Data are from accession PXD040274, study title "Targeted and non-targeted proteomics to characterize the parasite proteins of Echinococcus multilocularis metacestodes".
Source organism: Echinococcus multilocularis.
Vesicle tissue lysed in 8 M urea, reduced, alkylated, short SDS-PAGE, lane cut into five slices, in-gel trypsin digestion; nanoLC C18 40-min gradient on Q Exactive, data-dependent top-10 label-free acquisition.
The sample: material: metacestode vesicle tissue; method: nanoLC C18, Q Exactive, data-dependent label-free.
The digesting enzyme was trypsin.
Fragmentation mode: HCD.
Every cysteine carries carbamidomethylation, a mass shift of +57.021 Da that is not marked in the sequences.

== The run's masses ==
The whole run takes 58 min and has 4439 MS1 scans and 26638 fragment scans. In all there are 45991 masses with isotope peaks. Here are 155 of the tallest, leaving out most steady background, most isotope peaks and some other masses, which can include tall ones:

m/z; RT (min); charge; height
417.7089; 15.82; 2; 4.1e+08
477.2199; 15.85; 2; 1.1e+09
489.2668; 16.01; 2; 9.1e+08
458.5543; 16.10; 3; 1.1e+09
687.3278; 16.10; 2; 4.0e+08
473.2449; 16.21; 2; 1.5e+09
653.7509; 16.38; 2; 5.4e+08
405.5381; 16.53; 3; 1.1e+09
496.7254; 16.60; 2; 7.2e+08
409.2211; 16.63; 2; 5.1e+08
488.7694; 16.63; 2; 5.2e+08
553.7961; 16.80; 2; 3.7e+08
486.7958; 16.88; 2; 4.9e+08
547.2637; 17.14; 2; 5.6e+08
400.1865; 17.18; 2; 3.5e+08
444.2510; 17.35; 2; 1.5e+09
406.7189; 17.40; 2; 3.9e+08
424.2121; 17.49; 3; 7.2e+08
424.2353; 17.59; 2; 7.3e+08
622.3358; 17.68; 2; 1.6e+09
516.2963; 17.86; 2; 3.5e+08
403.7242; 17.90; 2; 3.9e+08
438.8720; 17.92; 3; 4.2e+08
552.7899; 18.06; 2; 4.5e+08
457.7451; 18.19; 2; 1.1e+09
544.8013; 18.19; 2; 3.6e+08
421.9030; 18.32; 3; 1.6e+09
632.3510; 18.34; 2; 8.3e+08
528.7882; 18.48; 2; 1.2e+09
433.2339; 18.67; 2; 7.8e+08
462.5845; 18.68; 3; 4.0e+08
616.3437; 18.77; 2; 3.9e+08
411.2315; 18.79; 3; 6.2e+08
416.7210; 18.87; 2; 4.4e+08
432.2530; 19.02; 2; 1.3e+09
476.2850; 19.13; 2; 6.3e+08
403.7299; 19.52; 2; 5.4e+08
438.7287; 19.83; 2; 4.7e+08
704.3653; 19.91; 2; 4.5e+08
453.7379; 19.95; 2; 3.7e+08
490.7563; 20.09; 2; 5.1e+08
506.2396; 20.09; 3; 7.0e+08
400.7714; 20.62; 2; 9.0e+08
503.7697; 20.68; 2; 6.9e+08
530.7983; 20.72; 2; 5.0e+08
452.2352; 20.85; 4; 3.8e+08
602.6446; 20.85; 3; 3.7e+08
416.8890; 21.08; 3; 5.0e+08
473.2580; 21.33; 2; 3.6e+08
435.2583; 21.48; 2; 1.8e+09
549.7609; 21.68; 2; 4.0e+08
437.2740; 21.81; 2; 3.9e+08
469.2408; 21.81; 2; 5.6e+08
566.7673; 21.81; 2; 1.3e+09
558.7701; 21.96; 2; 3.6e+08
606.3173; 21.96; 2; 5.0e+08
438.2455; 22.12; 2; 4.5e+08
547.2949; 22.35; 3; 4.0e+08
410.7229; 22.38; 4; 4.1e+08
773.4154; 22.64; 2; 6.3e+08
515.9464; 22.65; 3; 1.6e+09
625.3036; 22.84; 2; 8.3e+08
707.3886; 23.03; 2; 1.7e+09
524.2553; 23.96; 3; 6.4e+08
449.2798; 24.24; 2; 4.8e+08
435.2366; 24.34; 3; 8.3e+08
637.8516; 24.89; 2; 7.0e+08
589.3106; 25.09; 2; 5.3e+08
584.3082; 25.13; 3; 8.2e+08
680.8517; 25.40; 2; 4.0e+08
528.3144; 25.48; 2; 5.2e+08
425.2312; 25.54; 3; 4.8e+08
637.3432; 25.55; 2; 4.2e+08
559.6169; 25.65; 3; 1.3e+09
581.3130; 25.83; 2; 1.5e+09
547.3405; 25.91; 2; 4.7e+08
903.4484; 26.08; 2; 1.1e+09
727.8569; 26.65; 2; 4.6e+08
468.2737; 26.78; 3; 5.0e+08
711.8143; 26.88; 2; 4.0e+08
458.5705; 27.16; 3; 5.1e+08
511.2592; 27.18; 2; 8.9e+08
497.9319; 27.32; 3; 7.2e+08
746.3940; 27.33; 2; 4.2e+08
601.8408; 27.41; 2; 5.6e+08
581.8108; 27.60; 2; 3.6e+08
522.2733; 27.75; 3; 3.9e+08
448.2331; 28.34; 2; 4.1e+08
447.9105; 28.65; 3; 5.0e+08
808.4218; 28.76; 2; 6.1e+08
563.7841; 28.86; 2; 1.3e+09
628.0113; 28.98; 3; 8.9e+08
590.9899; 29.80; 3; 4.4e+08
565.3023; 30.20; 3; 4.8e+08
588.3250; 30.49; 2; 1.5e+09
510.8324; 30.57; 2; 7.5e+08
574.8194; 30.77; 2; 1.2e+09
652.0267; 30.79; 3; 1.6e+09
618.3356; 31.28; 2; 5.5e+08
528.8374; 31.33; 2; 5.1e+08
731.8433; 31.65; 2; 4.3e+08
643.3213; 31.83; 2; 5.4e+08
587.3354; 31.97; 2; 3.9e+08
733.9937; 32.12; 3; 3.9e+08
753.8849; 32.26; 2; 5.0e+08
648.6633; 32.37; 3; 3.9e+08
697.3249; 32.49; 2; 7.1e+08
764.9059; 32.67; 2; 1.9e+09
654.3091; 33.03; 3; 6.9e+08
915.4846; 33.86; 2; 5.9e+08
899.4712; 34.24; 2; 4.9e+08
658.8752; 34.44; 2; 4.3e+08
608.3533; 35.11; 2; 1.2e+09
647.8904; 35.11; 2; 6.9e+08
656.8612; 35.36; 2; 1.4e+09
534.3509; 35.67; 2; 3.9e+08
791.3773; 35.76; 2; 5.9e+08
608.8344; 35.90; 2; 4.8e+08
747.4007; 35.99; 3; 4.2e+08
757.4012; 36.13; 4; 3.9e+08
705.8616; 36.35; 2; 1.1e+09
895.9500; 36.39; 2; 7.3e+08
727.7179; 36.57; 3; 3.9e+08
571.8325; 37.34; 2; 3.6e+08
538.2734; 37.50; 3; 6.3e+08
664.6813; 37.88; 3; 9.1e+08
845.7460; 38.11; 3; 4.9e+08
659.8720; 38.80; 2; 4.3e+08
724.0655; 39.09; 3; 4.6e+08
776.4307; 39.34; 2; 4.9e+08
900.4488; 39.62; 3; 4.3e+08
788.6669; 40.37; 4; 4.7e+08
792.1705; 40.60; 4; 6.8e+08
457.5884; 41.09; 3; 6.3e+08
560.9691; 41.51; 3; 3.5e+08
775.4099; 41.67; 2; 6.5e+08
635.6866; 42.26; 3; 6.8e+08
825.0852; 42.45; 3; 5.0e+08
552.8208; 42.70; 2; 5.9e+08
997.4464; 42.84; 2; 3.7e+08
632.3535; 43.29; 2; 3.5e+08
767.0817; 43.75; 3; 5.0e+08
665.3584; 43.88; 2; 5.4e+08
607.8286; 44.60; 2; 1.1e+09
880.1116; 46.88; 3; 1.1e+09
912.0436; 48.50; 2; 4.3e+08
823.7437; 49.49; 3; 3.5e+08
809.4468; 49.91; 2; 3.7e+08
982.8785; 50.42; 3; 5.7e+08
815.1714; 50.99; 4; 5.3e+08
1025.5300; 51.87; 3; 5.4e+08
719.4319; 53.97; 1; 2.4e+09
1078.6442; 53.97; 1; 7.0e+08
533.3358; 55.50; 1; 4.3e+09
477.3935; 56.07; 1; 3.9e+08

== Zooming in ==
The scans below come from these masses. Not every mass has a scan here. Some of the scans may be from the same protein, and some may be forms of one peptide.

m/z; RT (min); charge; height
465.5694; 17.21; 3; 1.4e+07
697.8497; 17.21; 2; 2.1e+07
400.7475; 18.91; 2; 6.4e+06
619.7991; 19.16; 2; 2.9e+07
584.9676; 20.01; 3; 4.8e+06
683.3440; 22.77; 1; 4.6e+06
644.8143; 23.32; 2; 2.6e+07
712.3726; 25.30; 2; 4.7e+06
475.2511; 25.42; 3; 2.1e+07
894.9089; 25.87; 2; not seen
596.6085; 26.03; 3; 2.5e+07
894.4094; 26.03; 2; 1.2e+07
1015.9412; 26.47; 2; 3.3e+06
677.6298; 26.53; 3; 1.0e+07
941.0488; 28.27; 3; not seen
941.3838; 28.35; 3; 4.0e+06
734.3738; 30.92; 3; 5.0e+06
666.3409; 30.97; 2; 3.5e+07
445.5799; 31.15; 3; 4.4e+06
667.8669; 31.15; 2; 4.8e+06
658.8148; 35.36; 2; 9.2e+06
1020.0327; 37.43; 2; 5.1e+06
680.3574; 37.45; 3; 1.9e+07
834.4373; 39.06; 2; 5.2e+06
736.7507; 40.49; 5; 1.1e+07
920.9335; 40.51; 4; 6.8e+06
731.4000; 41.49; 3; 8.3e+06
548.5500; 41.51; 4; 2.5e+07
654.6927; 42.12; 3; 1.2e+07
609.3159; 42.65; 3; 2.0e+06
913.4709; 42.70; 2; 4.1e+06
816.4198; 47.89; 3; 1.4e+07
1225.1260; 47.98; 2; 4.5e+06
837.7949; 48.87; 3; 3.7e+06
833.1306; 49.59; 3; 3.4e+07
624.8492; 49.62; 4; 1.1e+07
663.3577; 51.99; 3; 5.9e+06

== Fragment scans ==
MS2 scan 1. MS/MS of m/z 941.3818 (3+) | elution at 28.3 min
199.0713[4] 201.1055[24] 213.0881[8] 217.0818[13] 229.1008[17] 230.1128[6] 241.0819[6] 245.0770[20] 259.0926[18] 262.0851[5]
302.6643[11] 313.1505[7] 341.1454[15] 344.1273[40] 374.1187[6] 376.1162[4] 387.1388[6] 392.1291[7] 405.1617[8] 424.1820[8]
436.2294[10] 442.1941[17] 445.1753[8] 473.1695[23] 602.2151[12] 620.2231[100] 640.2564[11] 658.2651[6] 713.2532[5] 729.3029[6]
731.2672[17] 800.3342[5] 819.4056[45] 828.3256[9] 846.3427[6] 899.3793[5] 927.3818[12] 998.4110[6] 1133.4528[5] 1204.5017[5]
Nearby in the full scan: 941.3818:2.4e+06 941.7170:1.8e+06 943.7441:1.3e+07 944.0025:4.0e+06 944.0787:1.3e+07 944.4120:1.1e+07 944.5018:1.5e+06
First choice: TSDTPSQESEAAAPDQTCEPVPMDEE at M+1
Certainty: uncertain, 60%
Fragment ions: y5 (620.22), internal PMD (344.13), internal PMDE (473.17), y2-H2O (259.09), internal PSQE (442.19), internal PDQTCE (731.27), internal PDQ (341.15), y8-H2O (927.38), y5-H2O (602.22), b8-H2O (828.33), b4 (405.16), y3 (392.13), internal PSQ (313.15), internal PSQESE (658.27), b8 (846.34), y3-H2O (374.12), b11 (1133.45), b12 (1204.50), internal MDE (376.12)

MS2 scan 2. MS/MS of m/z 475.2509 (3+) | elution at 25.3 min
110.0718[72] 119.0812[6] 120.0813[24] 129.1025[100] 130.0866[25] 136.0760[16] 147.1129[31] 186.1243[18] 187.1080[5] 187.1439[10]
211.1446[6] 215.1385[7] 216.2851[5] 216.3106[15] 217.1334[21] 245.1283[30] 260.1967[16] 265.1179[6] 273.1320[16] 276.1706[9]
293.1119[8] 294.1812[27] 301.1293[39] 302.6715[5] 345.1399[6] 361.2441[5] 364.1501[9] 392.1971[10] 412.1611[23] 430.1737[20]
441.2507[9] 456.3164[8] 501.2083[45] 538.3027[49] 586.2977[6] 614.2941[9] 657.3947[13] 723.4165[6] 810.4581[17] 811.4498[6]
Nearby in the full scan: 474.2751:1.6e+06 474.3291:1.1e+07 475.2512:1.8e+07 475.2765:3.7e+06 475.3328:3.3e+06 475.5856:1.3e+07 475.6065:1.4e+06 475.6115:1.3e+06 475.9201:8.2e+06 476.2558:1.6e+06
First choice: HYEALSGKPFFK
Certainty: secure, 99%
Fragment ions: y1-H2O (129.10), immonium H (110.07), y4 (538.30), b4 (501.21), b2 (301.13), y1 (147.11), internal PF (245.13), y2 (294.18), y1-NH3 (130.09), immonium F (120.08), b3-H2O (412.16), internal PF-CO (217.13), b3 (430.17), internal GK (186.12), y7 (810.46), immonium Y (136.08), a2 (273.13), internal PFF (392.20), y3 (441.25), b5 (614.29), internal YEA (364.15), y2-H2O (276.17), internal YE (293.11), y6 (723.42), a5 (586.30), internal YE-CO (265.12)

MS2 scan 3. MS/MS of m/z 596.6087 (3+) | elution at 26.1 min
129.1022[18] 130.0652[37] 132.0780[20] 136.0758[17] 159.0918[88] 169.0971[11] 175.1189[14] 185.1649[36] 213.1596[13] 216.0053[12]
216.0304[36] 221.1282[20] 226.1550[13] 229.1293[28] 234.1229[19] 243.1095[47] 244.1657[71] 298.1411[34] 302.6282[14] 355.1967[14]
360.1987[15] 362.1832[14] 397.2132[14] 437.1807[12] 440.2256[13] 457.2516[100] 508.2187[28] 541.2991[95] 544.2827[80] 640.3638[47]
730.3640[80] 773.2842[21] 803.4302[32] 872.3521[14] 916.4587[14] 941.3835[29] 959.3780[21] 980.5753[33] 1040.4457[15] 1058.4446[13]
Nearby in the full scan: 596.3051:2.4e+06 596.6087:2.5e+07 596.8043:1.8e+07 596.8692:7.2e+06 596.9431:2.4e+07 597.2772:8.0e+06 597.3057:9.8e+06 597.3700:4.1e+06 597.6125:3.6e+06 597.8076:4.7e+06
First choice: NQYDHDVSVWSPQGR
Certainty: secure, 99%
Fragment ions: y4 (457.25), immonium W (159.09), y5 (544.28), y6 (730.36), b2 (243.11), y4^2 (229.13), b8 (959.38), b6 (773.28), immonium Y (136.08), y3 (360.20), b9-H2O (1040.45), b7 (872.35), y8 (916.46), y1 (175.12), y4-NH3 (440.23), b9 (1058.44)

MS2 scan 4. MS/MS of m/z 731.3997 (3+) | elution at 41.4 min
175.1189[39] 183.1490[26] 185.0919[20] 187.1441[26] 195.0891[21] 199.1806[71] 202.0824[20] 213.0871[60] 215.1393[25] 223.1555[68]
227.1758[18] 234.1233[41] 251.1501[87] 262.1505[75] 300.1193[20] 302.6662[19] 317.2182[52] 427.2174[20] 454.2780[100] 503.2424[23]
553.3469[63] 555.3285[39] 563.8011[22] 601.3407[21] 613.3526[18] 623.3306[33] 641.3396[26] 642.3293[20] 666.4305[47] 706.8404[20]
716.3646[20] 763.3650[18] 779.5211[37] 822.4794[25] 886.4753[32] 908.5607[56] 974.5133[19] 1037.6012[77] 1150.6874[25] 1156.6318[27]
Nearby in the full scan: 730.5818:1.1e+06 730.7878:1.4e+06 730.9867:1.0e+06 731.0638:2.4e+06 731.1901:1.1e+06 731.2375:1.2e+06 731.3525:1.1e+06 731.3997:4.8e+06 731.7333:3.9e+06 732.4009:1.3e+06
First choice: HLDKFPDSTLEELIVHGLK at M+1
Certainty: secure, 99%
Fragment ions: y4 (454.28), b2 (251.15), y9 (1037.60), internal LI-CO (199.18), a2 (223.16), y5 (553.35), internal PD (213.09), y8 (908.56), y3 (317.22), y6 (666.43), y7 (779.52), b5-H2O (623.33), internal TL-CO (187.14), b5 (641.34), y10 (1150.69), internal TL (215.14), internal HG (195.09), internal PD-CO (185.09), b11^2 (642.33), b7^2 (427.22), internal PDS (300.12), b12^2 (706.84), internal LI (227.18)

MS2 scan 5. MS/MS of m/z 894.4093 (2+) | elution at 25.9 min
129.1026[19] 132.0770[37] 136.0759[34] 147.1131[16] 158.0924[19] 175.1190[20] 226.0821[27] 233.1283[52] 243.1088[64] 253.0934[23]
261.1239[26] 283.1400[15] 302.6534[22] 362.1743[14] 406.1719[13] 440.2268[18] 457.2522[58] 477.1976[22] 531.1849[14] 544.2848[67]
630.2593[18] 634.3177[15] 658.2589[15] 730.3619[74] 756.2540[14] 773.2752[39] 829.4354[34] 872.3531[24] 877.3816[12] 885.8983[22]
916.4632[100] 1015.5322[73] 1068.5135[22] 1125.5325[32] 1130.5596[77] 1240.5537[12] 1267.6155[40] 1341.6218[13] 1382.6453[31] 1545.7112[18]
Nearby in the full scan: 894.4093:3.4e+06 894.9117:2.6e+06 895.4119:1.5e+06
Same neutral mass as scan 3, at another charge and at about the same time. Recurring here: that scan's b2, b7, y1, y4, y5, y6 and y8.
First choice: NQYDHDVSVWSPQGR
Certainty: secure, 99%
Fragment ions: y8 (916.46), y10 (1130.56), y6 (730.36), y9 (1015.53), y5 (544.28), b2 (243.11), y4 (457.25), y11 (1267.62), immonium Y (136.08), y7 (829.44), y12 (1382.65), b2-NH3 (226.08), b7 (872.35), internal DH (253.09), p-NH3^2 (885.90), y1 (175.12), y1-NH3 (158.09), y13 (1545.71), y4-NH3 (440.23), a5 (630.26), y11^2 (634.32), b5 (658.26), internal PQG (283.14), b6-NH3 (756.25), internal YDHD (531.18), b3 (406.17)

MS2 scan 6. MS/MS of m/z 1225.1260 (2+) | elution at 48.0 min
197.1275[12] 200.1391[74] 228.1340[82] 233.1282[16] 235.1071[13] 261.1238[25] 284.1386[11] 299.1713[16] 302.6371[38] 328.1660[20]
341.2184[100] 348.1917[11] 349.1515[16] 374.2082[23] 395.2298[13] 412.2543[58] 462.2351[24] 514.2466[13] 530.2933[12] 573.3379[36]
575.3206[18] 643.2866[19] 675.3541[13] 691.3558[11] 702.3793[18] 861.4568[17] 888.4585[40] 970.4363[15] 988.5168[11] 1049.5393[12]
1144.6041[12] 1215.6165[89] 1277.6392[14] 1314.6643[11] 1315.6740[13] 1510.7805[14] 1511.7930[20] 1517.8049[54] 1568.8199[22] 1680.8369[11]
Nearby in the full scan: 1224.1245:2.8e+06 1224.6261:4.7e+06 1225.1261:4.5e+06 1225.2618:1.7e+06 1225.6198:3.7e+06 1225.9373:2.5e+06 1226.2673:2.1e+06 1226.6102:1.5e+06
First choice: NLIAYMSSGPVVPMVWEGAQAVK at M+2
Certainty: probable, 90%
Fragment ions: b3 (341.22), y11 (1215.62), b2 (228.13), a2 (200.14), b4 (412.25), y8 (888.46), y6 (573.34), internal VPM (328.17), internal PMVWE (643.29), b5 (575.32), y7 (702.38), internal QAV (299.17), b4-NH3 (395.23), internal AY (235.11), internal PMVW (514.25), internal PV (197.13), internal IAY (348.19)

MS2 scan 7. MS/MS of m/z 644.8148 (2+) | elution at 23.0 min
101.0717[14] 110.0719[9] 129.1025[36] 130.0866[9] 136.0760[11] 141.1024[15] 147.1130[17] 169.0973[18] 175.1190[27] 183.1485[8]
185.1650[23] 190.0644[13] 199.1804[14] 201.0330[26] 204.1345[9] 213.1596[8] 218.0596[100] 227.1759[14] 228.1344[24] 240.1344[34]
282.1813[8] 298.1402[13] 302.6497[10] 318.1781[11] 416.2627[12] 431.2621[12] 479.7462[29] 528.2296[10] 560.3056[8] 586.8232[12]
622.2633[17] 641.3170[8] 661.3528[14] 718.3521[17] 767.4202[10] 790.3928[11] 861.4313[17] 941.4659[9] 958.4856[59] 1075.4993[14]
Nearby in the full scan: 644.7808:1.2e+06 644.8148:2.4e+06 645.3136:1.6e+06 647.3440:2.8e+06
First choice: GCLPAETELNGK
Certainty: secure, 99%
Fragment ions: b2 (218.06), y9 (958.49), y1-H2O (129.10), y9^2 (479.75), internal LN (228.13), internal PA (169.10), y1 (147.11), y8 (861.43), internal PA-CO (141.10), y6 (661.35), a2 (190.06), internal PAE (298.14), y4 (431.26), y7 (790.39), y3 (318.18), internal PAETE (528.23), y9-NH3 (941.47), y2 (204.13), y1-NH3 (130.09), internal PAETEL (641.32), internal LPA (282.18), y5 (560.31)

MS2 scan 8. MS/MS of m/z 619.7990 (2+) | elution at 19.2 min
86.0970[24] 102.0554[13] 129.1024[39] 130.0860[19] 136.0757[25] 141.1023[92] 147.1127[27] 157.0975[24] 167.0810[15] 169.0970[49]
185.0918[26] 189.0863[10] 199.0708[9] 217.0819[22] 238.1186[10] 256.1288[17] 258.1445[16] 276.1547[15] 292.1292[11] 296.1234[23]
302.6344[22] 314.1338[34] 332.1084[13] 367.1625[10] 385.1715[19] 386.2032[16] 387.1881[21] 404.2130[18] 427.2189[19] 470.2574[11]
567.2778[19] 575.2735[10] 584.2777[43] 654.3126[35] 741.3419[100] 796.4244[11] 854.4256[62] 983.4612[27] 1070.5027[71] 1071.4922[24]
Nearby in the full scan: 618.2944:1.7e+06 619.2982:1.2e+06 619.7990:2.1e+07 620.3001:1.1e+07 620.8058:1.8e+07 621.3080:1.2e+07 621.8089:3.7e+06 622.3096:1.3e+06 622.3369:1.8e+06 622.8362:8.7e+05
First choice: APSELSSYQEK
Certainty: secure, 99%
Fragment ions: y6 (741.34), a2 (141.10), y9 (1070.50), y7 (854.43), b2 (169.10), y10^2 (584.28), y1-H2O (129.10), y5 (654.31), internal PSE (314.13), y1 (147.11), y8 (983.46), internal PS (185.09), immonium Y (136.08), immonium L/I (86.10), internal PS-CO (157.10), internal PSE-H2O (296.12), internal SE (217.08), y3-NH3 (387.19), y1-NH3 (130.09), b4 (385.17), y4 (567.28), internal PSEL (427.22), y3 (404.21), b3 (256.13), y3-H2O (386.20), y2-H2O (258.14), y2 (276.15), internal PS-H2O (167.08), immonium E (102.06), internal YQ (292.13), internal SE-CO (189.09), b3-H2O (238.12), b4-H2O (367.16), y10-H2O^2 (575.27), internal SE-H2O (199.07)

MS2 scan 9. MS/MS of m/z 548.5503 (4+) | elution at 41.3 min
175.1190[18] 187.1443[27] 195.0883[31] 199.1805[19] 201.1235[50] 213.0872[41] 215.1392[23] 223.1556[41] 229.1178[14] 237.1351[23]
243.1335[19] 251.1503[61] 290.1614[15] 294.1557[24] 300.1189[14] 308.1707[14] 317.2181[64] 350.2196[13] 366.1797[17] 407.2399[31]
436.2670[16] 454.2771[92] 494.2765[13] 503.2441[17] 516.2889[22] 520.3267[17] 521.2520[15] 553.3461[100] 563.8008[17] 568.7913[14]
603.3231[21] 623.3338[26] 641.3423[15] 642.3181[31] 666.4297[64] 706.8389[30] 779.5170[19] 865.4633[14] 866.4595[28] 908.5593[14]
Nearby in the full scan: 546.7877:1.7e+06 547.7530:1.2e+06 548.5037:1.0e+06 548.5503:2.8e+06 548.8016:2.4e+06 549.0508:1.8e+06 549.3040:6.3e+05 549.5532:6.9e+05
First choice: HLDKFPDSTLEELIVHGLK
Certainty: secure, 99%
Fragment ions: y5 (553.35), y4 (454.28), y6 (666.43), y3 (317.22), b2 (251.15), internal LD-CO (201.12), internal PD (213.09), a2 (223.16), internal HG (195.09), internal IVHG (407.24), b11^2 (642.32), b12^2 (706.84), internal TL-CO (187.14), b5-H2O (623.33), internal VHG (294.16), internal TL (215.14), internal VH (237.14), y7 (779.52), internal LE (243.13), b3 (366.18), y4-H2O (436.27), b5 (641.34), b9^2 (521.25), internal PDS (300.12), y8 (908.56), internal HGL (308.17), b10-H2O^2 (568.79), internal LD (229.12), internal IVH (350.22), b4 (494.28)

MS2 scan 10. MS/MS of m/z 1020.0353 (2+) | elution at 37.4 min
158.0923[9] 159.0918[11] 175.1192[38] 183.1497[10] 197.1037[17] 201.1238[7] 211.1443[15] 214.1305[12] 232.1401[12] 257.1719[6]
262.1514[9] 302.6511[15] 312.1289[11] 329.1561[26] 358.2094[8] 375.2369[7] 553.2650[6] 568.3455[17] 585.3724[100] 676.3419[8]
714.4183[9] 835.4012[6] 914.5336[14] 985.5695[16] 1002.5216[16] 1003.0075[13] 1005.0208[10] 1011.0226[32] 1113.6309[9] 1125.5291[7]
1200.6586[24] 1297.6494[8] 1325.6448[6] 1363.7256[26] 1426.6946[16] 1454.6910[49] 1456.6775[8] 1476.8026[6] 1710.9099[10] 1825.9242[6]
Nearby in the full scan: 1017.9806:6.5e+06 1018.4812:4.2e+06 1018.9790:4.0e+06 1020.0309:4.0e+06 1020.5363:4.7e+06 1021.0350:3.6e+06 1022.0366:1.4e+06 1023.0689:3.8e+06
First choice: GRDFSIYSQASIEPLLSR
Certainty: secure, 99%
Fragment ions: y5 (585.37), b13 (1454.69), y1 (175.12), p-H2O^2 (1011.02), b3 (329.16), y12 (1363.73), y11 (1200.66), y5-NH3 (568.35), b2-NH3 (197.10), a13 (1426.69), y9 (985.57), internal PL (211.14), y8 (914.53), b2 (214.13), b3-NH3 (312.13), y15 (1710.91), internal PL-CO (183.15), y6 (714.42), y1-NH3 (158.09), y10 (1113.63), y2 (262.15), y3-NH3 (358.21), a12 (1297.65), b6 (676.34), b10 (1125.53), y3 (375.24), internal SI (201.12), y16 (1825.92), b12 (1325.64), y13 (1476.80)

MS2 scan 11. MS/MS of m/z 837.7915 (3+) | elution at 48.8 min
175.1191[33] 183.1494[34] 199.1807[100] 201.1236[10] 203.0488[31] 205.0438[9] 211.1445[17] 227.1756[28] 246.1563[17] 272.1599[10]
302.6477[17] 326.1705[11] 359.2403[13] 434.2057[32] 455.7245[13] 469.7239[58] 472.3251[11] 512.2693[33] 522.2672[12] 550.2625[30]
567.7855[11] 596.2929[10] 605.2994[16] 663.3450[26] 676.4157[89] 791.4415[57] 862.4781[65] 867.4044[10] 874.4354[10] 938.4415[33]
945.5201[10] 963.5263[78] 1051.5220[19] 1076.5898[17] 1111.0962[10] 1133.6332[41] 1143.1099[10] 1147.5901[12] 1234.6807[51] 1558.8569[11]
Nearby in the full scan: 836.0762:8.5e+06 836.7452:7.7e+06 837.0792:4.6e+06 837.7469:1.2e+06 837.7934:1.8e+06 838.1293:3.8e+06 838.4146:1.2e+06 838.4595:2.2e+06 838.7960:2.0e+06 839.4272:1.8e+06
First choice: LIPIDSHIGM[Oxidation]AITGLTADGFLLAR
Certainty: secure, 99%
Fragment ions: a2 (199.18), y6 (676.42), y9 (963.53), y8 (862.48), y7 (791.44), y12 (1234.68), y11 (1133.63), internal IP-CO (183.15), y1 (175.12), internal PIDSH (550.26), b2 (227.18), internal PIDSHI (663.35), internal IP (211.14), y2 (246.16), y3 (359.24), internal PID (326.17), y16-CH4SO (1558.86), y4 (472.33), y22^2 (1143.11), internal ITG (272.16), y22-CH4SO^2 (1111.10), y9-H2O (945.52)

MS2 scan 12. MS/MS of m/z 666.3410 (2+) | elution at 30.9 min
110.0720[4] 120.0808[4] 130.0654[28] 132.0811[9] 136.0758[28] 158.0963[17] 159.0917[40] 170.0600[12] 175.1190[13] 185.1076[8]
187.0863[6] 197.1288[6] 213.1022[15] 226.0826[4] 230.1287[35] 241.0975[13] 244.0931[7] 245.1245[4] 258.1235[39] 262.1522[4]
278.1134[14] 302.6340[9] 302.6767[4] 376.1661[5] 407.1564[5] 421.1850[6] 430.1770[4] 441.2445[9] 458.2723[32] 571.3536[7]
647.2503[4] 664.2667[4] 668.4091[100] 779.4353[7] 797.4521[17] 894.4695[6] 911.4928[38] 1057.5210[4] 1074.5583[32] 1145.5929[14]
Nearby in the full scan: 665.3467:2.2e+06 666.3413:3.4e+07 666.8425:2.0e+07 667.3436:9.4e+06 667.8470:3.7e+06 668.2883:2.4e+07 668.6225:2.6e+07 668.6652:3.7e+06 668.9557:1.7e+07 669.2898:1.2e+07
First choice: WAYNEPLPVSR
Certainty: secure, 99%
Fragment ions: y6 (668.41), immonium W (159.09), b2 (258.12), y8 (911.49), a2 (230.13), y4 (458.27), y9 (1074.56), immonium Y (136.08), y7 (797.45), y10 (1145.59), internal YN (278.11), y1 (175.12), y4-NH3 (441.24), y7-H2O (779.44), internal NE (244.09), y5 (571.35), internal PV (197.13), b3 (421.19), y8-NH3 (894.47), internal YNE (407.16), internal NE-H2O (226.08), b5 (664.27), b5-NH3 (647.25), y2 (262.15), y2-NH3 (245.12)

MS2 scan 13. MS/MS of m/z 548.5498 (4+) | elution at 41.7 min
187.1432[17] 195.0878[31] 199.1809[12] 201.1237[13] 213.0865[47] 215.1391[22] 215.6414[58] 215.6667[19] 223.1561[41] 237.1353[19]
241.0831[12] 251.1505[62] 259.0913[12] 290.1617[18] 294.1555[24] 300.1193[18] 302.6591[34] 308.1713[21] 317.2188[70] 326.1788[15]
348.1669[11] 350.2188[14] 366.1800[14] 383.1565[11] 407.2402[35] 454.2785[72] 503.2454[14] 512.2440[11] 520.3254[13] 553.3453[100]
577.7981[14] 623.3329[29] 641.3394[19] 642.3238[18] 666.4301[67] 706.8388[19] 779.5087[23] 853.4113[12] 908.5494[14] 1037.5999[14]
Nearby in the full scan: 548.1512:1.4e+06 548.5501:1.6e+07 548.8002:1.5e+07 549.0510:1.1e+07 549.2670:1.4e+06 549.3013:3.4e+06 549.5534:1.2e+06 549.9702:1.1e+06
The same precursor as scan 9 and at about the same time. The peaks in common include scan 9's b11^2, b12^2, y3, y4, y5, y6, y7 and y8.
First choice: HLDKFPDSTLEELIVHGLK
Certainty: secure, 99%
Fragment ions: y5 (553.35), y4 (454.28), y3 (317.22), y6 (666.43), b2 (251.15), internal PD (213.09), a2 (223.16), internal IVHG (407.24), internal HG (195.09), b5-H2O (623.33), internal VHG (294.16), y7 (779.51), internal TL (215.14), internal HGL (308.17), internal VH (237.14), b5 (641.34), b12^2 (706.84), b11^2 (642.32), internal PDS (300.12), internal TL-CO (187.14), b3 (366.18), b10^2 (577.80), y9 (1037.60), internal IVH (350.22), y8 (908.55), internal EE (259.09), b7 (853.41), internal EE-H2O (241.08), b9-H2O^2 (512.24), b3-H2O (348.17)

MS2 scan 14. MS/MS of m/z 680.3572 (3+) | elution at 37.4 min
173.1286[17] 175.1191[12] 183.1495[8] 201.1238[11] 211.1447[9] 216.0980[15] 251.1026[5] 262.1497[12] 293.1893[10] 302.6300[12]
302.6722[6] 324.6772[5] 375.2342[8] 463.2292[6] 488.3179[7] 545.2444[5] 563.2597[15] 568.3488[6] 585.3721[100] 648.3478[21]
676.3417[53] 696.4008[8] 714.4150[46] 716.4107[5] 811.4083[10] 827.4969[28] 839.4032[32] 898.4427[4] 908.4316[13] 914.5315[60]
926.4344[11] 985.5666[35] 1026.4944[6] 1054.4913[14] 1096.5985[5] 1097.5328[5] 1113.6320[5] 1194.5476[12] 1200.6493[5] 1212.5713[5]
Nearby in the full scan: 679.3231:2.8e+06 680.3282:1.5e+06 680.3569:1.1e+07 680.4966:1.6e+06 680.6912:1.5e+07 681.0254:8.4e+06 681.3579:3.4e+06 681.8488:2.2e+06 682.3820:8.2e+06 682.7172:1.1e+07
Same neutral mass as scan 10, at another charge and at about the same time. Shared peaks include scan 10's y2, y3, y5, y6, y8, y9, y10 and y11.
First choice: GRDFSIYSQASIEPLLSR
Certainty: secure, 99%
Fragment ions: y5 (585.37), y8 (914.53), b6 (676.34), y6 (714.42), y9 (985.57), b7 (839.40), y7 (827.50), a6 (648.35), internal SI-CO (173.13), internal SQ (216.10), b5 (563.26), b9 (1054.49), b8-H2O (908.43), y1 (175.12), y2 (262.15), b11-H2O (1194.55), b8 (926.43), internal SI (201.12), y5^2 (293.19), a7 (811.41), internal PL (211.14), internal PL-CO (183.15), y6-H2O (696.40), y3 (375.23), y4 (488.32), y5-NH3 (568.35), a9 (1026.49), internal YS (251.10), y10 (1113.63), b11 (1212.57), y10-NH3 (1096.60), b5-H2O (545.24), y11 (1200.65), a8 (898.44)

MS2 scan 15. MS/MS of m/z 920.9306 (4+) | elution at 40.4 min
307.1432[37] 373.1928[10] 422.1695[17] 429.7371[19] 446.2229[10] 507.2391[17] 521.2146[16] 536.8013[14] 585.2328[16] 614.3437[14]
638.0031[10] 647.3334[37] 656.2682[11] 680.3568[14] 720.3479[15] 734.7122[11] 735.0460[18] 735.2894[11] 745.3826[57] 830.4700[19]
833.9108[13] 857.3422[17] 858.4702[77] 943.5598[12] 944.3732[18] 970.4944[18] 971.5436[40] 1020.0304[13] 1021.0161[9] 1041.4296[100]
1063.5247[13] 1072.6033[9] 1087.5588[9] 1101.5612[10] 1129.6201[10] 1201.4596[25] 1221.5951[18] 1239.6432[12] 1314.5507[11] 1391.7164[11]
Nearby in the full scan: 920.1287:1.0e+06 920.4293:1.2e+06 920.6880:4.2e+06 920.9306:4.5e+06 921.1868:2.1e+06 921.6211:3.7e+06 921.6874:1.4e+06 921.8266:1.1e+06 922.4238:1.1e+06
First choice: RPFGVGMLITGFDEKGPHVYYLCPSSNAYDCK at M+2
Certainty: probable, 90%
Fragment ions: y9 (1041.43), b8 (858.47), b7 (745.38), b9 (971.54), y2 (307.14), b18^3 (647.33), y10 (1201.46), a8 (830.47), b8^2 (429.74), b20^3 M+1 (735.05), y8 (944.37), b18^2 (970.49), y7 (857.34), y3 (422.17), y9^2 (521.21), y4 (585.23), b19^3 (680.36), b6 (614.34), b10^2 (536.80), b19^2 (1020.03), a9 (943.56), b22^2 (1239.64), y11 (1314.55), b13 (1391.72), b20^3 (734.71), y5 (656.27), b11 (1129.62), b7^2 (373.19), b20^2 (1101.56), b10 (1072.60)

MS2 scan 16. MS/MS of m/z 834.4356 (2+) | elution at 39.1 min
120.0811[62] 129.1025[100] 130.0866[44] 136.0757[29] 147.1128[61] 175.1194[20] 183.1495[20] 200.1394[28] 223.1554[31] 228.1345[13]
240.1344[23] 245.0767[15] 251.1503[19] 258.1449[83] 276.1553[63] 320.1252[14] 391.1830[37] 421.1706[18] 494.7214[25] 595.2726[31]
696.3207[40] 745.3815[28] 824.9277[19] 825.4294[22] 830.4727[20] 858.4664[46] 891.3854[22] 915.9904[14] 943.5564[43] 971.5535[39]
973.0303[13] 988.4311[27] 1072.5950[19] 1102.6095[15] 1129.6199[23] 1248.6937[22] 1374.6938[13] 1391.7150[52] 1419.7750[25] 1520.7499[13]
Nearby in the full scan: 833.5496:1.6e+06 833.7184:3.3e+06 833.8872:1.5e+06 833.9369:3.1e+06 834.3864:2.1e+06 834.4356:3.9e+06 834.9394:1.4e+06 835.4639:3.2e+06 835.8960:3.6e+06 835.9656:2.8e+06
First choice: RPFGVGMLITGFDEK at M+1
Certainty: secure, 99%
Fragment ions: y1-H2O (129.10), y2-H2O (258.14), y2 (276.16), immonium F (120.08), y1 (147.11), b13 (1391.72), b8 (858.47), y1-NH3 (130.09), a9 (943.56), y6 (696.32), b9 (971.55), y3 (391.18), y5 (595.27), b7 (745.38), b11 (1129.62), p-NH3^2 (825.43), a8 (830.47), p-H2O^2 (824.93), b10 (1072.60), internal TGFD (421.17), internal DE (245.08), internal GFD (320.13), b13-NH3 (1374.69), b14 (1520.75)

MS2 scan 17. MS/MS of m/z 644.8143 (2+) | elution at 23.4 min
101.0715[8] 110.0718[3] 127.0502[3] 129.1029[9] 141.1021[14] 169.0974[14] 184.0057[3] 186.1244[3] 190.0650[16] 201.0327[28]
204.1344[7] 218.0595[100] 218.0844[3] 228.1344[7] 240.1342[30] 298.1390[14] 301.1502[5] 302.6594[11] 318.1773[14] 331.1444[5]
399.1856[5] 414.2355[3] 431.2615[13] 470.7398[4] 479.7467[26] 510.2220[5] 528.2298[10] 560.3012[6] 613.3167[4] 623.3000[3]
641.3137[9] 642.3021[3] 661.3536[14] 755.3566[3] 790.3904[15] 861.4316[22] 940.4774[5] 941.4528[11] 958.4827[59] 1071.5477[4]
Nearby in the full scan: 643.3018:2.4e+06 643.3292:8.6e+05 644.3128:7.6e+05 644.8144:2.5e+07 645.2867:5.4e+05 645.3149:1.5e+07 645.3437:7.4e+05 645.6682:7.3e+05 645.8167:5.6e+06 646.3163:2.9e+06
The same precursor as scan 7 and at about the same time. The peaks in common include that scan's y3, y4, y5, y6, y7, y8, y9 and y9^2.
First choice: GCLPAETELNGK
Certainty: secure, 99%
Fragment ions: b2 (218.06), y9 (958.48), y9^2 (479.75), y8 (861.43), a2 (190.07), y7 (790.39), internal PA (169.10), y3 (318.18), internal PA-CO (141.10), y6 (661.35), internal PAE (298.14), y4 (431.26), y9-NH3 (941.45), internal PAETE (528.23), y1-H2O (129.10), internal PAETEL (641.31), internal LN (228.13), y2 (204.13), y5 (560.30), y9-H2O (940.48), internal PAET (399.19), b3 (331.14), y3-NH3 (301.15), y9-H2O^2 (470.74), y2-H2O (186.12), y4-NH3 (414.24)

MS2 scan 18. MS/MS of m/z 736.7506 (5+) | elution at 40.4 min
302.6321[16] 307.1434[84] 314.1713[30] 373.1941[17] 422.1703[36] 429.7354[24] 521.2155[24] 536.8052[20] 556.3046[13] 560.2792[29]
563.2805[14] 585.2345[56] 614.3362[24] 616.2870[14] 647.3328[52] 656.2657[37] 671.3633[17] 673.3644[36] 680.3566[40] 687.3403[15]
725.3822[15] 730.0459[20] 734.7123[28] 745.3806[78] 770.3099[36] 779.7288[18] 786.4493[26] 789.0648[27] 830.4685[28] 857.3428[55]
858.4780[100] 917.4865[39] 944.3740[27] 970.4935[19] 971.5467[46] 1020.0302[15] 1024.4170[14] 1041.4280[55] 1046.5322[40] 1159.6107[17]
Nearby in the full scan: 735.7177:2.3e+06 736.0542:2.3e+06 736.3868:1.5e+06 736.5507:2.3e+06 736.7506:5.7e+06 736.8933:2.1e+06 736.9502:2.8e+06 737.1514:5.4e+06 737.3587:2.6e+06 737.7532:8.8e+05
First choice: RPFGVGMLITGFDEKGPHVYYLCPSSNAYDCK at M+1
Certainty: secure, 99%
Fragment ions: y2 (307.14), b7 (745.38), y4 (585.23), y7 (857.34), y9 (1041.43), b18^3 (647.33), b9 (971.55), b19^3 (680.36), y5 (656.27), y6 (770.31), y3 (422.17), b20^3 (734.71), b21^3 (789.06), y8 (944.37), b6 (614.34), y9^2 (521.22), b8^2 (429.74), b10^2 (536.81), b18^2 (970.49), b7^2 (373.19), b19^2 (1020.03), b11-H2O^2 (556.30)

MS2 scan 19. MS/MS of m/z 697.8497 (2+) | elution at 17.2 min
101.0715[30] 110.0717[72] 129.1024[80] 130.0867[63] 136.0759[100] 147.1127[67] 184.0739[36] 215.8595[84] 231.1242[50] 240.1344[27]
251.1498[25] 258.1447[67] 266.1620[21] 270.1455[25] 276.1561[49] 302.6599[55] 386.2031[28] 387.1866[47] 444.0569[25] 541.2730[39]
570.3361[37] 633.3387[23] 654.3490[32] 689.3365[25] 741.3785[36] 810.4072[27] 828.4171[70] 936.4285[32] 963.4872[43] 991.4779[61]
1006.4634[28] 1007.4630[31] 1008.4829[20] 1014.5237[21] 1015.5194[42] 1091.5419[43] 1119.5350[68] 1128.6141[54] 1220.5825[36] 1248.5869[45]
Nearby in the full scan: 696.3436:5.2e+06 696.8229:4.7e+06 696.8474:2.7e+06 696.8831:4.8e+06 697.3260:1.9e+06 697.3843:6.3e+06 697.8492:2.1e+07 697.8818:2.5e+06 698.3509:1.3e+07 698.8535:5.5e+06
Against scan 8, this peptide measures about 156.10 Da heavier. The peaks in common include that scan's y1 and y2. Shifted by that mass: scan 8's b4 to 541.27 (b5 here).
First choice: RAPSELSSYQEK
Certainty: secure, 99%
Fragment ions: immonium Y (136.08), y1-H2O (129.10), b8 (828.42), b10 (1119.54), y1 (147.11), y2-H2O (258.14), y1-NH3 (130.09), b9 (991.48), y2 (276.16), y3-NH3 (387.19), b11 (1248.59), a10 (1091.54), a9 (963.49), b5 (541.27), y11-H2O (1220.58), b7 (741.38), b6 (654.35), immonium Q (101.07), y3-H2O (386.20), b8-H2O (810.41), p-NH3^2 (689.34)

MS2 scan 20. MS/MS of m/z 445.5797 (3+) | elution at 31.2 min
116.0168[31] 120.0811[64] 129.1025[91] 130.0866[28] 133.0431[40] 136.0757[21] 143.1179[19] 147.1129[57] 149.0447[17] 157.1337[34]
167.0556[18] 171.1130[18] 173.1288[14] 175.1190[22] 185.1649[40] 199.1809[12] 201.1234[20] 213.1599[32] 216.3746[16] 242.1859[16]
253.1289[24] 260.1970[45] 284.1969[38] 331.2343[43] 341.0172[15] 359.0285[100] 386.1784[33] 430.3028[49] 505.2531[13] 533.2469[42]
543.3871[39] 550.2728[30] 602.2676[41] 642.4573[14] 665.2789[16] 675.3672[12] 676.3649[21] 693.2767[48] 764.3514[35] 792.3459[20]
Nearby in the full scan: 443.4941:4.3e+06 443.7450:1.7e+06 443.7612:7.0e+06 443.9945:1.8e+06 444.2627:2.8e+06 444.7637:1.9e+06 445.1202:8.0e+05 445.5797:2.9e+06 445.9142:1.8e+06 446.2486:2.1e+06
First choice: NRDFCVIVALK
Certainty: secure, 99%
Fragment ions: y1-H2O (129.10), immonium F (120.08), y1 (147.11), y4 (430.30), b5 (693.28), y2 (260.20), y3 (331.23), b4 (533.25), immonium C(cam) (133.04), y5 (543.39), internal IVA (284.20), a6 (764.35), b3 (386.18), y1-NH3 (130.09), b6 (792.35), a5 (665.28), y2-H2O (242.19), y6 (642.46), a4 (505.25)

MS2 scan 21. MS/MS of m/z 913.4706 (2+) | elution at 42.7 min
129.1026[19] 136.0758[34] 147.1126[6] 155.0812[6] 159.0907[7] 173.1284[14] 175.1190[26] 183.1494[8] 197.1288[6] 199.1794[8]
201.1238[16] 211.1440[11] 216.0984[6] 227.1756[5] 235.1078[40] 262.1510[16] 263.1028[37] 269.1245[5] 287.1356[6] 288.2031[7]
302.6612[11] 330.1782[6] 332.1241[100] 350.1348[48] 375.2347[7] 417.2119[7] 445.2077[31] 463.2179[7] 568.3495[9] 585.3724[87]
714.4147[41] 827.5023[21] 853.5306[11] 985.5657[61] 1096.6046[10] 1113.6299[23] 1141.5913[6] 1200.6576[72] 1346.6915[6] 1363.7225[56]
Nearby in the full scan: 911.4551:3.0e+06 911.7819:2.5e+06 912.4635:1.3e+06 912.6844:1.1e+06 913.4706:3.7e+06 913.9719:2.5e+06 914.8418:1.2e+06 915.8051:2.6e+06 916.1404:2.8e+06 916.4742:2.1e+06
Compared with scan 14, the neutral mass is about 213.12 Da lighter. The peaks in common include that scan's y2, y3, y5, y6, y7, y9, y10 and y11. Shifted by that mass: scan 14's b5 to 350.13 (b3 here), b6 to 463.22 (b4 here).
First choice: DFSIYSQASIEPLLSR
Certainty: secure, 99%
Fragment ions: b3-H2O (332.12), y5 (585.37), y11 (1200.66), y9 (985.57), y12 (1363.72), b3 (350.13), y6 (714.41), a2 (235.11), b2 (263.10), immonium Y (136.08), b4-H2O (445.21), y1 (175.12), y10 (1113.63), y7 (827.50), y2 (262.15), internal SI (201.12), internal SI-CO (173.13), internal PL (211.14), y10-NH3 (1096.60), y5-NH3 (568.35), internal PL-CO (183.15), internal LL-CO (199.18), y3 (375.23), b4 (463.22), internal SQ (216.10), internal SQA (287.14), y12-NH3 (1346.69), internal LL (227.18), internal SQA-H2O (269.12)

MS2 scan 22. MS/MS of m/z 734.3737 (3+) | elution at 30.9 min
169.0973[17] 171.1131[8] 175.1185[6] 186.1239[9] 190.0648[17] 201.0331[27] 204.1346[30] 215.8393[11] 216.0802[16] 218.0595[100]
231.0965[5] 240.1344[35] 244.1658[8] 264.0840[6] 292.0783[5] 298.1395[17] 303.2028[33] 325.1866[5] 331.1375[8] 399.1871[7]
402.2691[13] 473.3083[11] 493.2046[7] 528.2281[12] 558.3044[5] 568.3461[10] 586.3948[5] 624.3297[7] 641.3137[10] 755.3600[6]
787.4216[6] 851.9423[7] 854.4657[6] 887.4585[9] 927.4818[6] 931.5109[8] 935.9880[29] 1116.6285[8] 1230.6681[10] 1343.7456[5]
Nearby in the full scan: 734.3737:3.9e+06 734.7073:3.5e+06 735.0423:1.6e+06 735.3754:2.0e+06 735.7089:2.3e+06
Compared with scan 7, the neutral mass is about 912.48 Da heavier. Recurring here: that scan's b2 and y2. Shifted by that mass, divided by the ion's charge: that scan's y3 to 1230.67 (y12 here), y4 to 1343.75 (y13 here), y9^2 to 935.99 (y18^2 here).
First choice: GCLPAETELNGKNCALAVVGK
Certainty: secure, 99%
Fragment ions: b2 (218.06), y3 (303.20), y2 (204.13), y18^2 (935.99), a2 (190.06), internal PAE (298.14), internal PA (169.10), y4 (402.27), internal PAETE (528.23), y5 (473.31), internal PAETEL (641.31), y12 (1230.67), y2-H2O (186.12), y17^2 (887.46), y9 (931.51), internal AV (171.11), y11 (1116.63), y18^3 (624.33), y16^2 (851.94), internal PAET (399.19), y15^2 (787.42), y18-NH3^2 (927.48), internal ET (231.10), y13 (1343.75), y6 (586.39)

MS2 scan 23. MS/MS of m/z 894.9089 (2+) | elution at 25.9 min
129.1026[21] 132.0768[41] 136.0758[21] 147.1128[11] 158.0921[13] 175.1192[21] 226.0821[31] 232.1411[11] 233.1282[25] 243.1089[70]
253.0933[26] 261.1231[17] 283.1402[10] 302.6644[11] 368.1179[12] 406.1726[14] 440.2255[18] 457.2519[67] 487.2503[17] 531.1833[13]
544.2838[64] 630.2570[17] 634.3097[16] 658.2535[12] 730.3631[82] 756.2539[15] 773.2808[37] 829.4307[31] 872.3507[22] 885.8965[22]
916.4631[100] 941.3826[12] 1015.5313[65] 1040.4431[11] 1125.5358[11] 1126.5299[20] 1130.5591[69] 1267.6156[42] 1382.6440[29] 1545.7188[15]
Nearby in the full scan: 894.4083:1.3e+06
First choice: NQYDHDVSVWSPQGR at M+1
Certainty: secure, 99%
Fragment ions: y8 (916.46), y6 (730.36), b2 (243.11), y10 (1130.56), y4 (457.25), y9 (1015.53), y5 (544.28), y11 (1267.62), b6 (773.28), y7 (829.43), b2-NH3 (226.08), y12 (1382.64), internal DH (253.09), p-NH3^2 (885.90), b7 (872.35), immonium Y (136.08), y1 (175.12), y4-NH3 (440.23), y11^2 (634.31), y13 (1545.72), b6-NH3 (756.25), b3 (406.17), internal YDHD (531.18), y1-NH3 (158.09), b5 (658.25), b8-H2O (941.38), internal DHD (368.12), b9-H2O (1040.44), y2 (232.14), internal PQG (283.14)

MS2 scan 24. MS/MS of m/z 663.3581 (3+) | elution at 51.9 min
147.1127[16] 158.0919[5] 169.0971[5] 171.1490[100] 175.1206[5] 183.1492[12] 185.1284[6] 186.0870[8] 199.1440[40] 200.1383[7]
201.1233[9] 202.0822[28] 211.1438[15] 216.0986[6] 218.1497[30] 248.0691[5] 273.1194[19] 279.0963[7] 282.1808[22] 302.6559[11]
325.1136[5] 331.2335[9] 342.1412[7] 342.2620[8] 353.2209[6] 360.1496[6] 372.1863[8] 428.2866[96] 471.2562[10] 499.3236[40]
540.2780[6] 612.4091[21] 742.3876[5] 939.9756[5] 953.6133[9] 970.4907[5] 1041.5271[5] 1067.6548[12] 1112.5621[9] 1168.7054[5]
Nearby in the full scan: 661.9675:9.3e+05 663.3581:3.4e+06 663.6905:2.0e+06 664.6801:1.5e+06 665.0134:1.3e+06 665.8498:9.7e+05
First choice: no confident match

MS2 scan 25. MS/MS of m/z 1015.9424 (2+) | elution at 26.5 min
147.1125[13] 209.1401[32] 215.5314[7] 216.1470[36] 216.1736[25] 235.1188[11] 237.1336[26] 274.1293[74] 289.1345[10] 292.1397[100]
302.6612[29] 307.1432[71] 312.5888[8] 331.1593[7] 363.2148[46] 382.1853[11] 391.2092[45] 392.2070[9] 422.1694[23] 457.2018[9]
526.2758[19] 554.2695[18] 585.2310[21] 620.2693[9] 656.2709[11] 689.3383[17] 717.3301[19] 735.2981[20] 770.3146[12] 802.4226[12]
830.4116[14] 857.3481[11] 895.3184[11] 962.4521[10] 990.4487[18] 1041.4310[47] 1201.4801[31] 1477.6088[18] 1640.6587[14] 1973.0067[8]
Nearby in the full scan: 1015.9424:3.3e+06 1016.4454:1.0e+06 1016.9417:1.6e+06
First choice: GPHVYYLCPSSNAYDCK
Certainty: secure, 99%
Fragment ions: b3 (292.14), b3-H2O (274.13), y2 (307.14), y9 (1041.43), a4 (363.21), b4 (391.21), internal HV-CO (209.14), internal HV (237.13), y3 (422.17), y4 (585.23), a5 (526.28), b6 (717.33), y12 (1477.61), b5 (554.27), b8 (990.45), a6 (689.34), b7 (830.41), y13 (1640.66), y1 (147.11), a7 (802.42), y6 (770.31), y7 (857.35), internal PH (235.12), y5 (656.27), a8 (962.45), y2-H2O (289.13), internal PSSNA (457.20), internal PSSNAY (620.27)

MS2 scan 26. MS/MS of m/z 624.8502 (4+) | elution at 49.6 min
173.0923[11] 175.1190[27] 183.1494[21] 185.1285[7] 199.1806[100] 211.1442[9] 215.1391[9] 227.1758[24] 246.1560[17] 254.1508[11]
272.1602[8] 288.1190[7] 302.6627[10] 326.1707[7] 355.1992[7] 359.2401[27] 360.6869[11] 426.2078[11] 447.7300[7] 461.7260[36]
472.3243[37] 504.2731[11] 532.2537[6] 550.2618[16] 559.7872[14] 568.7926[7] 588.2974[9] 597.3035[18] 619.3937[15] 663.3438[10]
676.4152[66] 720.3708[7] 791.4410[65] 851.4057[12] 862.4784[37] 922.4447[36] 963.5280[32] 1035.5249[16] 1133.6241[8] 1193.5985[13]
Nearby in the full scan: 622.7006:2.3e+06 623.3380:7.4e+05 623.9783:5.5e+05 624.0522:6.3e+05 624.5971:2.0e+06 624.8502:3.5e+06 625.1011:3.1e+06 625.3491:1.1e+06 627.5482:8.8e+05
First choice: LIPIDSHIGMAITGLTADGFLLAR at M+1
Certainty: probable, 90%
Fragment ions: a2 (199.18), y6 (676.42), y7 (791.44), y8 (862.48), y4 (472.32), y9 (963.53), y1 (175.12), y3 (359.24), b2 (227.18), internal IP-CO (183.15), y2 (246.16), internal PIDSH (550.26), y5 (619.39), internal ITG-H2O (254.15), internal TA (173.09), internal PIDSHI (663.34), internal IT (215.14), internal IP (211.14), y11 (1133.62), internal ITG (272.16), internal AI (185.13), internal PID (326.17), internal TAD (288.12)

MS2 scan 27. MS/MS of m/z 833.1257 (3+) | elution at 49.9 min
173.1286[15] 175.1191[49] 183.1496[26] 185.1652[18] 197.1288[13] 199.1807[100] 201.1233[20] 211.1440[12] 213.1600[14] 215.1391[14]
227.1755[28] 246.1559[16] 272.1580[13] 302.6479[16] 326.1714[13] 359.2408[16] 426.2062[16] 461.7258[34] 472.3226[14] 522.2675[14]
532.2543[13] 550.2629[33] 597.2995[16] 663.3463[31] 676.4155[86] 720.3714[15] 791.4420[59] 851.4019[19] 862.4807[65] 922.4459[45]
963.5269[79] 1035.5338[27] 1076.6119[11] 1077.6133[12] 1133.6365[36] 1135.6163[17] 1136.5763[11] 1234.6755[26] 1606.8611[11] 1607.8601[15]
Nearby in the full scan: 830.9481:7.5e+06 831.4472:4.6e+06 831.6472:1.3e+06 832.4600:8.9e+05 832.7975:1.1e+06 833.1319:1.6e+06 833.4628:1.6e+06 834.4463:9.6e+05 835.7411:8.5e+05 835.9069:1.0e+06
First choice: LIPIDSHIGMAITGLTADGFLLAR at M+2
Certainty: probable, 90%
Fragment ions: a2 (199.18), y6 (676.42), y9 (963.53), y8 (862.48), y7 (791.44), y1 (175.12), y11 (1133.64), internal PIDSH (550.26), internal PIDSHI (663.35), b2 (227.18), internal IP-CO (183.15), y12 (1234.68), y3 (359.24), y2 (246.16), y16 M+1 (1607.86), internal IT (215.14), y4 (472.32), internal IT-H2O (197.13), internal PID (326.17), internal IP (211.14), y10 M+1 (1077.61), y16 (1606.86), y10 (1076.61)

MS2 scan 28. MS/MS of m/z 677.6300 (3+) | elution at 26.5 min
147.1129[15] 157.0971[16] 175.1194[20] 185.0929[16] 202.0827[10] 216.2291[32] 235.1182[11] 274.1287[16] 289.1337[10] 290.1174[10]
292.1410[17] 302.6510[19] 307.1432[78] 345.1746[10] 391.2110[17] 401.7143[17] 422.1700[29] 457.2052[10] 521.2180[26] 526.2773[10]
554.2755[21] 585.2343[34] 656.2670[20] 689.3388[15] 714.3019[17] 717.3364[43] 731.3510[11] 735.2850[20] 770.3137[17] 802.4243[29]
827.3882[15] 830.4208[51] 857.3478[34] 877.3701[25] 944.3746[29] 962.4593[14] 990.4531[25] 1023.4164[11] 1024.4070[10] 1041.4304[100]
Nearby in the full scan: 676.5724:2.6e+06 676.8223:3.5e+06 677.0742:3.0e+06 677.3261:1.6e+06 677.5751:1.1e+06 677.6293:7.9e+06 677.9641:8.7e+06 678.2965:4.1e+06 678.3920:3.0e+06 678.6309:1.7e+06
Same neutral mass as scan 25, in a different charge state and at about the same time. The peaks in common include that scan's y1, y2, y3, y4, y5, y6, y7 and y9.
First choice: GPHVYYLCPSSNAYDCK
Certainty: secure, 99%
Fragment ions: y9 (1041.43), y2 (307.14), b7 (830.42), b6 (717.34), y7 (857.35), y4 (585.23), y8 (944.37), y3 (422.17), a7 (802.42), y9^2 (521.22), b8 (990.45), b5 (554.28), y5 (656.27), b3 (292.14), y6 (770.31), b4 (391.21), internal PS-CO (157.10), b3-H2O (274.13), internal PS (185.09), y1 (147.11), a6 (689.34), a8 (962.46), y9-H2O (1023.42), internal PH (235.12), internal SN (202.08), y9-NH3 (1024.41), y2-H2O (289.13), internal PSSNA (457.21), y2-NH3 (290.12), a5 (526.28)

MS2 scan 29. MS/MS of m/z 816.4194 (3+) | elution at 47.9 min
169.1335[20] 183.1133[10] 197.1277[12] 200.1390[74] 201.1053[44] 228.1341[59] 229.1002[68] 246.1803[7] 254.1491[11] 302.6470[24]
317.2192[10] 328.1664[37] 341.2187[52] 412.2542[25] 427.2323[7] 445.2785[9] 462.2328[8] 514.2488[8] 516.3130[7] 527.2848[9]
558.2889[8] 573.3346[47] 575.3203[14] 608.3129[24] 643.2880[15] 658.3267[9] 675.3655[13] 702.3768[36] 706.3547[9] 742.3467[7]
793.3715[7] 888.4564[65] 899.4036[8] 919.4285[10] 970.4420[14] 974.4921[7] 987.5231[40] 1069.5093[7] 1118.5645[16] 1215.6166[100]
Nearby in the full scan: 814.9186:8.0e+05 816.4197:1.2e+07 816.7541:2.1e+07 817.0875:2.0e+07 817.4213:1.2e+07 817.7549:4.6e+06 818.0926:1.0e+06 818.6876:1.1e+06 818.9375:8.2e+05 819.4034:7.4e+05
First choice: NLIAYMSSGPVVPMVWEGAQAVK
Certainty: secure, 99%
Fragment ions: y11 (1215.62), a2 (200.14), internal PM (229.10), y8 (888.46), b2 (228.13), b3 (341.22), y6 (573.33), internal PM-CO (201.11), y9 (987.52), internal VPM (328.17), y7 (702.38), b4 (412.25), y11^2 (608.31), internal PV-CO (169.13), y10 (1118.56), internal PMVWE (643.29), b5 (575.32), internal PV (197.13), internal GPV (254.15), y3 (317.22), b9-H2O (919.43), y4 (445.28), b6 (706.35), internal PMVW (514.25), b5-NH3 (558.29), y5 (516.31), y2 (246.18)

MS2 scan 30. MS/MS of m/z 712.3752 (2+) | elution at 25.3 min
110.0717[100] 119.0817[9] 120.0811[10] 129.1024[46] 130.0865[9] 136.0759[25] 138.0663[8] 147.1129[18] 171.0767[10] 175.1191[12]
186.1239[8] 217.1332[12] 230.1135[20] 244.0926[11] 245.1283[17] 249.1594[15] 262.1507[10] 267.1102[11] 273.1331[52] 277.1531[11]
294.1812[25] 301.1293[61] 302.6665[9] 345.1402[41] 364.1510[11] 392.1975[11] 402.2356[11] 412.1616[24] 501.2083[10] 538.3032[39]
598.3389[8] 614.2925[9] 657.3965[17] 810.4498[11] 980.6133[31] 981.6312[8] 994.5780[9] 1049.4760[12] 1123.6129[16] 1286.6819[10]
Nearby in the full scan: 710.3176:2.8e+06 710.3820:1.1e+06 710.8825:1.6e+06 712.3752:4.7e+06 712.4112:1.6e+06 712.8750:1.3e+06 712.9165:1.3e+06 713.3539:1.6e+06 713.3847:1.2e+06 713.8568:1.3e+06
The same neutral mass as scan 2, in a different charge state and at about the same time. Shared peaks include scan 2's b2, b4, b5, y1, y2, y4 and y7.
First choice: HYEALSGKPFFK
Certainty: secure, 99%
Fragment ions: immonium H (110.07), b2 (301.13), a2 (273.13), y1-H2O (129.10), y4 (538.30), y2 (294.18), immonium Y (136.08), b3-H2O (412.16), y1 (147.11), internal PF (245.13), y10 (1123.61), internal PF-CO (217.13), y2-NH3 (277.15), internal PFF (392.20), y7 (810.45), internal YEA (364.15), immonium F (120.08), y11 (1286.68), b4 (501.21), y1-NH3 (130.09), y9 (994.58), b5 (614.29), internal GK (186.12)

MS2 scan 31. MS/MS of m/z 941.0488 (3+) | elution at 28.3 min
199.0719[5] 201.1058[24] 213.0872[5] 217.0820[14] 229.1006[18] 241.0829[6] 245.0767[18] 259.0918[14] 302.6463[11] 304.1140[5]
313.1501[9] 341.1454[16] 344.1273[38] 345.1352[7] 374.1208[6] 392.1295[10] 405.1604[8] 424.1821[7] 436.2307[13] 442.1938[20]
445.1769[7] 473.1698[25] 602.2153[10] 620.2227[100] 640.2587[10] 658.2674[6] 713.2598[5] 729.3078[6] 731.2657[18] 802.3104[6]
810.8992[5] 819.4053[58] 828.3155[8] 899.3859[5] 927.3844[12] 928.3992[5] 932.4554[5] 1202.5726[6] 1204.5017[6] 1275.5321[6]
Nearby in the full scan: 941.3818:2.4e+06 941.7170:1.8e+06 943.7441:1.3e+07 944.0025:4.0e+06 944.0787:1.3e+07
First choice: TSDTPSQESEAAAPDQTCEPVPMDEE
Certainty: uncertain, 60%
Fragment ions: y5 (620.22), internal PMD (344.13), internal PMDE (473.17), internal PSQE (442.19), internal PDQTCE (731.27), internal PDQ (341.15), y2-H2O (259.09), y8-H2O (927.38), y5-H2O (602.22), y3 (392.13), internal PSQ (313.15), b4 (405.16), b13 (1275.53), y3-H2O (374.12), internal PSQESE (658.27), b12 (1204.50), b3 (304.11)

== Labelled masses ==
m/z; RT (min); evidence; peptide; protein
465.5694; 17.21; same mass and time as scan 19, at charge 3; RAPSELSSYQEK; Proteasome subunit alpha type (A0A068Y9N0)
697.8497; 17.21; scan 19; RAPSELSSYQEK; Proteasome subunit alpha type (A0A068Y9N0)
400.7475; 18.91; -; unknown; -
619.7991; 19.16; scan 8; APSELSSYQEK; Proteasome subunit alpha type (A0A068Y9N0)
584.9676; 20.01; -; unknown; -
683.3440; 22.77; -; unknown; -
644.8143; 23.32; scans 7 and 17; GCLPAETELNGK; Proteasome subunit alpha type (A0A068Y9N0)
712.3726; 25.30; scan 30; HYEALSGKPFFK; nucleoside-diphosphate kinase (A0A068YML6)
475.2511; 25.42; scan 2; HYEALSGKPFFK; nucleoside-diphosphate kinase (A0A068YML6)
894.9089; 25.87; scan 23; NQYDHDVSVWSPQGR at M+1; Proteasome subunit alpha type (A0A068Y9N0)
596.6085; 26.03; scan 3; NQYDHDVSVWSPQGR; Proteasome subunit alpha type (A0A068Y9N0)
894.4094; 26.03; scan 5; NQYDHDVSVWSPQGR; Proteasome subunit alpha type (A0A068Y9N0)
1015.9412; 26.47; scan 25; GPHVYYLCPSSNAYDCK; Proteasome subunit alpha type (A0A068Y9N0)
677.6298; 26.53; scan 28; GPHVYYLCPSSNAYDCK; Proteasome subunit alpha type (A0A068Y9N0)
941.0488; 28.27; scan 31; TSDTPSQESEAAAPDQTCEPVPMDEE (uncertain); Proteasome subunit alpha type (A0A068Y9N0), if the peptide is right
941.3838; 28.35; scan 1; TSDTPSQESEAAAPDQTCEPVPMDEE at M+1 (uncertain); Proteasome subunit alpha type (A0A068Y9N0), if the peptide is right
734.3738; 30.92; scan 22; GCLPAETELNGKNCALAVVGK; Proteasome subunit alpha type (A0A068Y9N0)
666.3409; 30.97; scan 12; WAYNEPLPVSR; Proteasome subunit alpha type (A0A068Y9N0)
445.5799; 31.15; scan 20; NRDFCVIVALK; Proteasome subunit alpha type (A0A068Y9N0)
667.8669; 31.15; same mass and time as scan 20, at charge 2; NRDFCVIVALK; Proteasome subunit alpha type (A0A068Y9N0)
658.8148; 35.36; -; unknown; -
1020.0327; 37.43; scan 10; GRDFSIYSQASIEPLLSR; Proteasome subunit alpha type (A0A068Y9N0)
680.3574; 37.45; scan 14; GRDFSIYSQASIEPLLSR; Proteasome subunit alpha type (A0A068Y9N0)
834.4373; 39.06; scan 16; RPFGVGMLITGFDEK at M+1; Proteasome subunit alpha type (A0A068Y9N0)
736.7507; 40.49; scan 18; RPFGVGMLITGFDEKGPHVYYLCPSSNAYDCK at M+1; Proteasome subunit alpha type (A0A068Y9N0)
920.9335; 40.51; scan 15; RPFGVGMLITGFDEKGPHVYYLCPSSNAYDCK at M+2; Proteasome subunit alpha type (A0A068Y9N0)
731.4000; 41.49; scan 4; HLDKFPDSTLEELIVHGLK at M+1; Proteasome subunit alpha type (A0A068Y9N0)
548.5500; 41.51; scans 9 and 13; HLDKFPDSTLEELIVHGLK; Proteasome subunit alpha type (A0A068Y9N0)
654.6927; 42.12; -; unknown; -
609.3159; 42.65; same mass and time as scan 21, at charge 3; DFSIYSQASIEPLLSR; Proteasome subunit alpha type (A0A068Y9N0)
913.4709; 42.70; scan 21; DFSIYSQASIEPLLSR; Proteasome subunit alpha type (A0A068Y9N0)
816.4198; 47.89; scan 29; NLIAYMSSGPVVPMVWEGAQAVK; nucleoside-diphosphate kinase (A0A068YML6)
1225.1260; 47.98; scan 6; NLIAYMSSGPVVPMVWEGAQAVK at M+2; nucleoside-diphosphate kinase (A0A068YML6)
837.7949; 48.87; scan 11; LIPIDSHIGM[Oxidation]AITGLTADGFLLAR; Proteasome subunit alpha type (A0A068Y9N0)
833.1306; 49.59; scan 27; LIPIDSHIGMAITGLTADGFLLAR at M+2; Proteasome subunit alpha type (A0A068Y9N0)
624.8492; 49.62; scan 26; LIPIDSHIGMAITGLTADGFLLAR at M+1; Proteasome subunit alpha type (A0A068Y9N0)
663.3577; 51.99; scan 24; unknown; -

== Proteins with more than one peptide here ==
- Scans 2, 6, 29 and 30: 2 peptides of nucleoside-diphosphate kinase (EmuJ_001117000, A0A068YML6). These scans cover residues 69-103 of its 194 residues.
- Scans 3, 4, 5, 7, 8, 9, 10, 11, 12, 13, 14, 15, 16, 17, 18, 19, 20, 21, 22, 23, 25, 26, 27 and 28: 14 peptides of Proteasome subunit alpha type (EmuJ_000750500, A0A068Y9N0). These scans cover residues 4-18, 40-86, 97-107, 126-157, 175-193 and 197-235 of its 261 residues. Scans 1 and 31 may belong here too.